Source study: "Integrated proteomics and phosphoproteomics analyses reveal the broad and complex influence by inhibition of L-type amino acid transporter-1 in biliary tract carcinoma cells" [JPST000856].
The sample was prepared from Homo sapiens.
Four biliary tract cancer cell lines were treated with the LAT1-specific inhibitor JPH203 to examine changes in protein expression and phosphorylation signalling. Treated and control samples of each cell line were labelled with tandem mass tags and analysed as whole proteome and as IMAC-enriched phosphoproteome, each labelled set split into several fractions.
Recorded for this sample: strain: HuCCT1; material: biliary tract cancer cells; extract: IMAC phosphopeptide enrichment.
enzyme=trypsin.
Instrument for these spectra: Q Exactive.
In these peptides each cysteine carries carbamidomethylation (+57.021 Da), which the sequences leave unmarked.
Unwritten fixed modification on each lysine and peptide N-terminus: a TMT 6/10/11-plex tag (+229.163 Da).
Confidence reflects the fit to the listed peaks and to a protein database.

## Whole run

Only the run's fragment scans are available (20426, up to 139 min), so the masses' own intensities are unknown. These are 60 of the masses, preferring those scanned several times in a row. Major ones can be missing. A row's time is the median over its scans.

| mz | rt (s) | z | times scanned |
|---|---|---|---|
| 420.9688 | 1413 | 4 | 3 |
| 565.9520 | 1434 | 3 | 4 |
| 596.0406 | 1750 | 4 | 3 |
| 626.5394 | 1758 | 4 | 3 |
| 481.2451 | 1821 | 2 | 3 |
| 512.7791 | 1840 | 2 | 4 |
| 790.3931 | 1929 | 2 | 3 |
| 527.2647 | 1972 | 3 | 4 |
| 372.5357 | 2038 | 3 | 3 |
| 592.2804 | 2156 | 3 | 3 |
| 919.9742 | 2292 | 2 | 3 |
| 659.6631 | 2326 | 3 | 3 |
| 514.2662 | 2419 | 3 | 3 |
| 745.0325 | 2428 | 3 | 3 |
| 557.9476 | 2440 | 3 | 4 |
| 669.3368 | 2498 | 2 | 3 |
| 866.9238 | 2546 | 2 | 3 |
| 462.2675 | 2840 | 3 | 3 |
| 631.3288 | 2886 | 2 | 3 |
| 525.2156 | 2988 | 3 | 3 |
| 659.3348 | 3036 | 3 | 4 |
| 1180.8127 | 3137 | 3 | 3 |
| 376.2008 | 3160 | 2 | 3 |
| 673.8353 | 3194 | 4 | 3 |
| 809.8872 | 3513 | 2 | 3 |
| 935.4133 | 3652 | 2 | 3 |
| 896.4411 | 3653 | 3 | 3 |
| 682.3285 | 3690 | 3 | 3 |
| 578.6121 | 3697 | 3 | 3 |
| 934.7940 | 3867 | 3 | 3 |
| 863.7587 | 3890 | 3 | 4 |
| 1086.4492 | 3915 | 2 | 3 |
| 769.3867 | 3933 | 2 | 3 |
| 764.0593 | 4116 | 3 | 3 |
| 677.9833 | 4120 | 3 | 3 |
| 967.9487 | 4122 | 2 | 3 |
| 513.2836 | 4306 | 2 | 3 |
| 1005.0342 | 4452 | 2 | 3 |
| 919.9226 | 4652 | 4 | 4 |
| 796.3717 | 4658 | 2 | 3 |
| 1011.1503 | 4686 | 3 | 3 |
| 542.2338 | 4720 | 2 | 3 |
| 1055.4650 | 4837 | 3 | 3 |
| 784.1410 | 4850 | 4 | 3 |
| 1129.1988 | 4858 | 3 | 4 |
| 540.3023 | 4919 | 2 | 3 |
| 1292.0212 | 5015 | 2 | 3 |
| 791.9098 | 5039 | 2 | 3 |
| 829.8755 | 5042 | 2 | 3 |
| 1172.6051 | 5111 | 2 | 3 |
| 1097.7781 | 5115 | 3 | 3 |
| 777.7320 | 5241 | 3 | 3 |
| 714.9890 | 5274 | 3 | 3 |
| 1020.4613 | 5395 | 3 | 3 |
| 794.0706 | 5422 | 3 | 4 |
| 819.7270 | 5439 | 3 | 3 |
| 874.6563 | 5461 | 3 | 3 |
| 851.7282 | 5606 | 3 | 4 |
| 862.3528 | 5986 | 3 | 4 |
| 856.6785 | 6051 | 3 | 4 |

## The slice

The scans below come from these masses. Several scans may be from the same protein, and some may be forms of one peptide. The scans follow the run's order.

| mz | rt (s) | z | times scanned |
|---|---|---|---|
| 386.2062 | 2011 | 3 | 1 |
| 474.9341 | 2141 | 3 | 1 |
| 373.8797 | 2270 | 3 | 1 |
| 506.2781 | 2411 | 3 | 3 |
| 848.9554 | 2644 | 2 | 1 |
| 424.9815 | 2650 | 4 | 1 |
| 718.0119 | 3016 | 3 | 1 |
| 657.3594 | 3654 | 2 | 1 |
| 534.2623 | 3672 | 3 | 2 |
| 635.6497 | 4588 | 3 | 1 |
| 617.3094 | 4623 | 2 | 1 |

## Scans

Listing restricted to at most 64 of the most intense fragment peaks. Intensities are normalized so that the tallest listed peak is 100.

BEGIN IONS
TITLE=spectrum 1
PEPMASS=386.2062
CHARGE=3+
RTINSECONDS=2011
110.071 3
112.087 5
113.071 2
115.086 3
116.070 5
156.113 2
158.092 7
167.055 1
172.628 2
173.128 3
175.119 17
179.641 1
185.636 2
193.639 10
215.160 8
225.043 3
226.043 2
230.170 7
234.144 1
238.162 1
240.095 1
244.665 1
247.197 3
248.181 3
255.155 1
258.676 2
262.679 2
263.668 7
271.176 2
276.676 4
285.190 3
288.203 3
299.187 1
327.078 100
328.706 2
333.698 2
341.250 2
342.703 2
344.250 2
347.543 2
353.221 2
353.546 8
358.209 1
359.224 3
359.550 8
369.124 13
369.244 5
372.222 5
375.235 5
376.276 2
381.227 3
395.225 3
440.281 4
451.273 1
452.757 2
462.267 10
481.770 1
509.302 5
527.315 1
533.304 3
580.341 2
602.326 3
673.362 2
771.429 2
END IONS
What each peak is: R-NH3 immonium (112.087), y1-NH3 (158.092), y1 (175.119), b1++ (193.639), tag ion (230.170), b3-H3PO4++ (263.668), y2-NH3 (271.176), y2 (288.203), b4-H3PO4++ (299.187), b5-H3PO4++ (342.703), prec-H3PO4+++ (353.546), y3-NH3 (358.209), y3 (375.235), b2-NH3 (440.281), y4 (462.267), y5 (533.304), y6-H3PO4 (602.326), y7-H3PO4 (673.362), b6-H3PO4 (771.429)
Assignment: RAS(+79.97)ASSLR
Probability: 99%
Next best: none

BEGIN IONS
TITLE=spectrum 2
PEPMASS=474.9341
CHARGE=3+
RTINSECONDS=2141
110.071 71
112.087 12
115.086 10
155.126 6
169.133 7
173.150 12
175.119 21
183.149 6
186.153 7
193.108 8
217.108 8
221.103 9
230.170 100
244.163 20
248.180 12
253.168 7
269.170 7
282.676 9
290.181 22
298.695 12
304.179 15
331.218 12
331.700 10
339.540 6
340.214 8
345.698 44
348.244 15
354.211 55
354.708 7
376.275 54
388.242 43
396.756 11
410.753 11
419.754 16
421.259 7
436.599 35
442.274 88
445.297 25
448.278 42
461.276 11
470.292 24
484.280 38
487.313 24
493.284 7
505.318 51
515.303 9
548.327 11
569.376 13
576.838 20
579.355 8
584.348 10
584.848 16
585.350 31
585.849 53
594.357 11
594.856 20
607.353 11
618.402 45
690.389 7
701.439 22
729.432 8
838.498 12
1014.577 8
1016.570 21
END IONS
What each peak is: H immonium (110.071), R-NH3 immonium (112.087), tag ion (230.170), b2++ (244.163), b3-NH3++ (304.179), b1 (331.218), b4-H3PO4++ (354.211), y1 (376.275), b5-H3PO4++ (410.753), y5-H3PO4++ (419.754), prec-H3PO4+++ (442.274), b2-NH3 (470.292), y2 (505.318), b3-NH3 (607.353), y3 (618.402), y4-H3PO4 (701.439), y5-H3PO4 (838.498)
Assignment: TRHT(+79.97)LEK
Probability: 99%
Next best: none

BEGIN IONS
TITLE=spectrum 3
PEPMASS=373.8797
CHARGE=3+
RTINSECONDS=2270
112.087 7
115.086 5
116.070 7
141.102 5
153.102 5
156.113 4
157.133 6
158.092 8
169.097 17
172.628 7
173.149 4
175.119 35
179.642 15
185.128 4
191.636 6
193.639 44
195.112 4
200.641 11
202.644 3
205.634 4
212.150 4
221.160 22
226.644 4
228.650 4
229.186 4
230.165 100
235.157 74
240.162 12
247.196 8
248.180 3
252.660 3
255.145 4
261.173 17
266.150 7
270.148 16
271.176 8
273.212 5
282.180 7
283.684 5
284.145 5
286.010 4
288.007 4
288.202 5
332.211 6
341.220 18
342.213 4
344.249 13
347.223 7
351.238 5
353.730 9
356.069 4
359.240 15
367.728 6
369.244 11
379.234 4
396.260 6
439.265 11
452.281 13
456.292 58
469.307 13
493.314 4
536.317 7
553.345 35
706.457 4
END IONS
What each peak is: R-NH3 immonium (112.087), int PA-CO (141.102), int AL-CO (157.133), y1-NH3 (158.092), int PA (169.097), y1 (175.119), int AL (185.128), int PP (195.112), y4++ (228.650), b2-H3PO4++ (235.157), int PPA (266.150), y2-NH3 (271.176), int PAL (282.180), b3-H3PO4++ (283.684), b2++ (284.145), y2 (288.202), b4-H3PO4++ (332.211), prec-H3PO4+++ (341.220), y3-NH3 (342.213), y3 (359.240), b5-H3PO4++ (367.728), int PPAL (379.234), y4-NH3 (439.265), y4 (456.292), b2-H3PO4 (469.307), y5-NH3 (536.317), y5 (553.345)
Assignment: T(+79.97)RPPALR
Probability: 70%
Next best: none

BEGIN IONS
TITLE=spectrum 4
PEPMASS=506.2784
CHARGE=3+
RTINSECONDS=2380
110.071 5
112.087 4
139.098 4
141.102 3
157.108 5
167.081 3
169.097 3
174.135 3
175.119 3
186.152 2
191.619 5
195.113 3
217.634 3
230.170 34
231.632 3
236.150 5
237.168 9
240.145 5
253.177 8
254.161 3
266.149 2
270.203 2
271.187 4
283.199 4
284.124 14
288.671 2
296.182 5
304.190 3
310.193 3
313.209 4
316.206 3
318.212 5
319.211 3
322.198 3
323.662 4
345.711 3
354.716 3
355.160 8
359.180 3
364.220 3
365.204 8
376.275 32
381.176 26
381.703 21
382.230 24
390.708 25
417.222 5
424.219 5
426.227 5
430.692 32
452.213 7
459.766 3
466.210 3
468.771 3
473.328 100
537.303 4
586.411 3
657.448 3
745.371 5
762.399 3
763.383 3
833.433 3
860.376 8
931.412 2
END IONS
What each peak is: R-NH3 immonium (112.087), tag ion (230.170), y2++ (237.168), y1 (376.275), b5-H3PO4++ (381.703), b6-H3PO4++ (417.222), b5++ (430.692), b6++ (466.210), y2 (473.328), y3 (586.411), y4 (657.448), b5-H3PO4 (762.399), b6-H3PO4 (833.433), b5 (860.376), b6 (931.412)
Assignment: GS(+79.97)SYRALPK
Probability: 50%
Next best: GSS(+79.97)YRALPK - 35%
Positional isomers that this scan does not fully resolve.

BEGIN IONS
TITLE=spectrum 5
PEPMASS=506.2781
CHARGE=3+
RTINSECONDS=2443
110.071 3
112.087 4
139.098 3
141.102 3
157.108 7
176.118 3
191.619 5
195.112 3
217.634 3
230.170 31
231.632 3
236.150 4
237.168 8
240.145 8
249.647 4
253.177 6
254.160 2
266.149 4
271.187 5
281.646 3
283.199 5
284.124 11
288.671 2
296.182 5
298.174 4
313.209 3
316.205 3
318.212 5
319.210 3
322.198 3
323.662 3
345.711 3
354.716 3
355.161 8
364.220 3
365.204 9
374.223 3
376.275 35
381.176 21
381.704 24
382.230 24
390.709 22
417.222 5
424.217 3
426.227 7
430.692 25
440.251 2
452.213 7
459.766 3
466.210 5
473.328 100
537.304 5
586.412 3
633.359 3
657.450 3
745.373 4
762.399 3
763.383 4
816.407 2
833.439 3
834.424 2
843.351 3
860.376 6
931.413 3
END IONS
What each peak is: R-NH3 immonium (112.087), tag ion (230.170), y2++ (237.168), b2 (374.223), y1 (376.275), b5-H3PO4++ (381.704), b6-H3PO4++ (417.222), b5++ (430.692), b6++ (466.210), y2 (473.328), y3 (586.412), y4 (657.450), b6-H3PO4 (833.439), b5-NH3 (843.351), b6 (931.413)
Assignment: GSS(+79.97)YRALPK
Probability: 85%
Next best: GSSY(+79.97)RALPK - 10%
Positional isomers that this scan does not fully resolve.

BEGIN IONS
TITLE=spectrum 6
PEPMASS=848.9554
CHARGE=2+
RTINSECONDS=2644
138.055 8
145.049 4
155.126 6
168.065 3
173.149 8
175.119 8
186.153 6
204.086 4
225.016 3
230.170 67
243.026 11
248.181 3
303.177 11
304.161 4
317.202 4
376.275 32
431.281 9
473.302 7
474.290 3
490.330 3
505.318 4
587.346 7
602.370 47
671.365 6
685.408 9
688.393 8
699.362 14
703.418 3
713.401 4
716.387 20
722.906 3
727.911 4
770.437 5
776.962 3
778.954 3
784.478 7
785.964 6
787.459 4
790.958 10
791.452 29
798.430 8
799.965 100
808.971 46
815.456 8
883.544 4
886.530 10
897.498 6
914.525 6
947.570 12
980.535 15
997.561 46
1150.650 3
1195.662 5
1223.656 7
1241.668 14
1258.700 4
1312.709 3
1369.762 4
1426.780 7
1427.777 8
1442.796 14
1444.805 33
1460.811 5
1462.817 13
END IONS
What each peak is: tag ion (230.170), b1 (317.202), y1 (376.275), b2 (473.302), y2 (505.318), b3 (587.346), y3 (602.370), y4-H3PO4 (685.408), a4 (688.393), b4-NH3 (699.362), b4 (716.387), y5-H3PO4 (784.478), a5 (787.459), b5-NH3 (798.430), prec-H3PO4++ (799.965), b5 (815.456), y6-H3PO4 (883.544), a6 (886.530), b6-NH3 (897.498), b6 (914.525), b7-H3PO4 (997.561), b9-H3PO4 (1223.656)
Assignment: SRNEVVT(+79.97)PEK
Probability: 99%
Next best: none

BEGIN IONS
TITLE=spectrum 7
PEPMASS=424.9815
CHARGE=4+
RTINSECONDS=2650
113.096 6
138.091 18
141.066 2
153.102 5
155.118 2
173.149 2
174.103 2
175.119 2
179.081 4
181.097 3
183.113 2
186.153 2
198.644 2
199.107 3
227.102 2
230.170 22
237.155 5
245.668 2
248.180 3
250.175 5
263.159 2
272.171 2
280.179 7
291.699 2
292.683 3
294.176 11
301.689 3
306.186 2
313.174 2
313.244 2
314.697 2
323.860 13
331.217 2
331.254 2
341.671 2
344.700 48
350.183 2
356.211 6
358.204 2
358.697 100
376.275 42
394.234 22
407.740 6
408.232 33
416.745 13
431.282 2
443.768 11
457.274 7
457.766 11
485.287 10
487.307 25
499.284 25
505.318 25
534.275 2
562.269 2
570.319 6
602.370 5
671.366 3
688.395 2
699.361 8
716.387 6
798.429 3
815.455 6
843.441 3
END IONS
Same neutral mass as scan 6, at another charge and at about the same time. Shared peaks include scan 6's b4, b5, y1, y2 and y3.
What each peak is: int PE-CO (199.107), int PE (227.102), tag ion (230.170), b2++ (237.155), y3-H2O++ (292.683), b3++ (294.176), y3++ (301.689), b4-NH3++ (350.183), b4++ (358.697), y1 (376.275), b5++ (408.232), b6++ (457.766), y2-H2O (487.307), b7-H3PO4++ (499.284), y2 (505.318), b3-NH3 (570.319), y3 (602.370), a4 (688.395), b4-NH3 (699.361), b4 (716.387), b5-NH3 (798.429), b5 (815.455)
Assignment: SRNEVVT(+79.97)PEK
Probability: 99%
Next best: none

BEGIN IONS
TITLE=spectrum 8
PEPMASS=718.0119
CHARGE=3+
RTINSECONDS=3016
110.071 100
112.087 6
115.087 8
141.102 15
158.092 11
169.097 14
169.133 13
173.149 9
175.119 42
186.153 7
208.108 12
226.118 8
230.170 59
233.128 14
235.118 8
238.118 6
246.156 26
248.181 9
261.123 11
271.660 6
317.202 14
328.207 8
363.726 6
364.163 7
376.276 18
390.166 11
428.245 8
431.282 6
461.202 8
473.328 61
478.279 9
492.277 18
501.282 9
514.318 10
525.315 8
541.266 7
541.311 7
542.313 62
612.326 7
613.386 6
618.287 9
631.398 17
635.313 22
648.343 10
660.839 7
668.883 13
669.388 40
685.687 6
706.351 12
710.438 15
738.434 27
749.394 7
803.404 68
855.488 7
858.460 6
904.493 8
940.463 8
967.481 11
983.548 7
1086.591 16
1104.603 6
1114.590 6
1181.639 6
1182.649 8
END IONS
What each peak is: H immonium (110.071), R-NH3 immonium (112.087), y1-NH3 (158.092), y1 (175.119), tag ion (230.170), y2 (246.156), y4-NH3++ (261.123), b4-H3PO4++ (328.207), b5-H3PO4++ (363.726), int PYE (390.166), b6-H3PO4++ (428.245), int APYE (461.202), b7-H3PO4++ (492.277), b7++ (541.266), y5-NH3 (618.287), y5 (635.313), b3-H2O (648.343), y6 (706.351), y7 (803.404), b6-H3PO4 (855.488), y8 (940.463), b7-H3PO4 (983.548), b8-H3PO4 (1114.590)
Assignment: LRS(+79.97)SAEQMHPAPYEAR
Probability: 60%
Next best: LRSS(+79.97)AEQMHPAPYEAR - 35%
Positional isomers that this scan does not fully resolve.

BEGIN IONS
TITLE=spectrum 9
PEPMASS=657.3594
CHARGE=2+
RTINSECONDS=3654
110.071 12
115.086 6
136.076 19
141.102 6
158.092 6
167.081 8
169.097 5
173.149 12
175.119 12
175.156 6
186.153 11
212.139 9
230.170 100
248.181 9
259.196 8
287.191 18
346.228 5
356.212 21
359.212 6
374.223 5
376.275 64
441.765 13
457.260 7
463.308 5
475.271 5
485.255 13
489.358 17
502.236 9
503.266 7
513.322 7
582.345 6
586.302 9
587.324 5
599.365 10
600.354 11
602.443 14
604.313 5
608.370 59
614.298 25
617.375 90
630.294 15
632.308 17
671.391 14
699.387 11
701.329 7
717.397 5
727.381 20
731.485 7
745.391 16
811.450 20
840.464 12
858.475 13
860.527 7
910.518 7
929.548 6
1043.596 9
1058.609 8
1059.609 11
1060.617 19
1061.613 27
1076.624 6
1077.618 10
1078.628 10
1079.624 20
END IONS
What each peak is: tag ion (230.170), a1 (259.196), b1 (287.191), b2-H3PO4 (356.212), y1 (376.275), b3-H3PO4 (485.255), y2 (489.358), y3 (602.443), prec-H3PO4++ (608.370), b4-H3PO4 (614.298), b5-H3PO4 (727.381), y4 (731.485), b6-H3PO4 (840.464), y5 (860.527), y6-H3PO4 (929.548)
Assignment: GS(+79.97)EELIK
Probability: 85%
Next best: GS(+79.97)EELLK - 10%
These differ only by I and L, which have the same mass.

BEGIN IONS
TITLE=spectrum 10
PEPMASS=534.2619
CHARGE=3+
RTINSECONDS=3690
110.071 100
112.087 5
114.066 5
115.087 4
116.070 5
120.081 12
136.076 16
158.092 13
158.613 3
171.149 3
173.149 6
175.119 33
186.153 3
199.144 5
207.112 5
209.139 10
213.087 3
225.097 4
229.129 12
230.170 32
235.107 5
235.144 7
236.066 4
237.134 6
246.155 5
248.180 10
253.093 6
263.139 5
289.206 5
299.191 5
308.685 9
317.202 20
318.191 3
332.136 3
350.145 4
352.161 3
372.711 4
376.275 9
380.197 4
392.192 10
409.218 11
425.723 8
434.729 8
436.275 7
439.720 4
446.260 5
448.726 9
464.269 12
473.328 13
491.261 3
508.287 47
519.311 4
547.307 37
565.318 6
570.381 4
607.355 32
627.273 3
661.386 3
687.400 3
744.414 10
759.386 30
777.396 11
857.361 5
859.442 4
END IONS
What each peak is: H immonium (110.071), R-NH3 immonium (112.087), F immonium (120.081), Y immonium (136.076), y1-NH3 (158.092), int VV-CO (171.149), y1 (175.119), int VV (199.144), int YA-CO (207.112), int HV-CO (209.139), int PD (213.087), int DH-CO (225.097), y2-NH3 (229.129), tag ion (230.170), int YA (235.107), int VY-CO (235.144), int HV (237.134), y2 (246.155), int DH (253.093), int VY (263.139), a1 (289.206), b1 (317.202), int PDH (350.145), int DHV (352.161), y6++ (372.711), y3-NH3 (392.192), y3 (409.218), a2 (436.275), b2-H2O (446.260), b6-H3PO4++ (448.726), b2 (464.269), y4-NH3 (491.261), y4 (508.287), b3-H3PO4 (547.307), y5 (607.355), b3-H2O (627.273), y6 (744.414), b5-H3PO4 (759.386), b5 (857.361), y7 (859.442)
Assignment: SFT(+79.97)PDHVVYAR
Probability: 99%
Next best: none

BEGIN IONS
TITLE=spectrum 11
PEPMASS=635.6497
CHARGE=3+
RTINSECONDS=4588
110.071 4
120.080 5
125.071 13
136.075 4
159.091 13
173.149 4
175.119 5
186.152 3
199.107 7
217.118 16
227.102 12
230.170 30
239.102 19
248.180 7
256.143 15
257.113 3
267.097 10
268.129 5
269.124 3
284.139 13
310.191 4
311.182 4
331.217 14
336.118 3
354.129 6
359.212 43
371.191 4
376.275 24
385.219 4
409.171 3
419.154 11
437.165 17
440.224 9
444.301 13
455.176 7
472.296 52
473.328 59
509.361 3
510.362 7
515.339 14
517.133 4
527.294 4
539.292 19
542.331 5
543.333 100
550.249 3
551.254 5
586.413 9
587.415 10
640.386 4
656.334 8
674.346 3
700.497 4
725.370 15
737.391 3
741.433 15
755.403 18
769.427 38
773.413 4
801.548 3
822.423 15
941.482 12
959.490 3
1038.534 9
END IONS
What each peak is: W immonium (159.091), y2-H2O (199.107), y2 (217.118), int PE (227.102), tag ion (230.170), int PW-CO (256.143), int PW (284.139), a1 (331.217), b1 (359.212), y4-H3PO4 (371.191), int VER (385.219), a2 (444.301), b2 (472.296), a3 (515.339), y5-H3PO4 (527.294), b3 (543.333), b4 (640.386), y6-H3PO4 (656.334), a5 (741.433), y7-H3PO4 (755.403), b5 (769.427), y8-H3PO4 (941.482), y9-H3PO4 (1038.534)
Assignment: ELAPEPWVERAT(+79.97)PT
Probability: 99%
Next best: none

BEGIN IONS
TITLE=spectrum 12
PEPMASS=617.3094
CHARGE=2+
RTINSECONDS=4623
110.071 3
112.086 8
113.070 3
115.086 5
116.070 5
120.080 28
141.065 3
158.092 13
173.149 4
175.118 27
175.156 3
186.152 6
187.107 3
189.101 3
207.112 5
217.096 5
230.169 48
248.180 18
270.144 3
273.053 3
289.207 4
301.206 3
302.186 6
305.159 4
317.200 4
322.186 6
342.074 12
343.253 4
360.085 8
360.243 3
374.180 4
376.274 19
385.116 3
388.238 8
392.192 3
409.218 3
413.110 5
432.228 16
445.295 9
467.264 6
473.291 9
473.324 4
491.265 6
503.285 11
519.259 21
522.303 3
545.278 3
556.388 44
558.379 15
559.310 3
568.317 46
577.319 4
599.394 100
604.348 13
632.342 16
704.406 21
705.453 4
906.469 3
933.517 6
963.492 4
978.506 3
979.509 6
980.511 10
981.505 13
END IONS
What each peak is: R-NH3 immonium (112.086), F immonium (120.080), y1-NH3 (158.092), y1 (175.118), tag ion (230.169), a1 (289.207), y2-NH3 (305.159), b1 (317.200), y2 (322.186), b2 (432.228), a3 (491.265), b3 (519.259), prec-H3PO4++ (568.317), a4 (604.348), b4 (632.342), y6-H3PO4 (704.406)
Assignment: SDSLLS(+79.97)FR
Probability: 80%
Next best: SDS(+79.97)LLSFR - 15%
Positional isomers that this scan does not fully resolve.

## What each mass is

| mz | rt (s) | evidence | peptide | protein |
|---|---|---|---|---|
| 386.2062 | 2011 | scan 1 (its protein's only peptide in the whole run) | RAS(+79.97)ASSLR | ARHGAP42 (rests on one peptide) |
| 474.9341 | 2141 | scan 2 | TRHT(+79.97)LEK | CAVIN1 |
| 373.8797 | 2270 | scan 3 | T(+79.97)RPPALR (uncertain) | - |
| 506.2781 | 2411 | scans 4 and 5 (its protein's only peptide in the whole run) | GSS(+79.97)YRALPK (site uncertain) | SIN3A (or a close relative) (rests on one peptide) |
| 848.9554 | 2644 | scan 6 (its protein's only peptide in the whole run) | SRNEVVT(+79.97)PEK | BARD1 (rests on one peptide) |
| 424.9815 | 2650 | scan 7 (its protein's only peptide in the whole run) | SRNEVVT(+79.97)PEK | BARD1 (rests on one peptide) |
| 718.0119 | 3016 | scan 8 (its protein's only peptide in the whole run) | LRS(+79.97)SAEQMHPAPYEAR (site uncertain) | REPS2 (rests on one peptide) |
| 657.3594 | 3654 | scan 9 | GS(+79.97)EELIK | CAVIN1 (or a close relative) |
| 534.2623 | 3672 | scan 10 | SFT(+79.97)PDHVVYAR | CAVIN1 |
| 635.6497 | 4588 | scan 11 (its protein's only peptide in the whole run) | ELAPEPWVERAT(+79.97)PT | HGH1 (rests on one peptide) |
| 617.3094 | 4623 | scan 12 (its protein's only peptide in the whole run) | SDSLLS(+79.97)FR (site uncertain) | CDC42EP1 (rests on one peptide) |

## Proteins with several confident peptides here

- Scans 2, 9 and 10: 3 peptides of Caveolae-associated protein 1 (CAVIN1, Q6NZI2). These scans cover residues 39-45, 266-272 and 300-310 of its 390 residues. 1 of the peptides could also come from a close relative.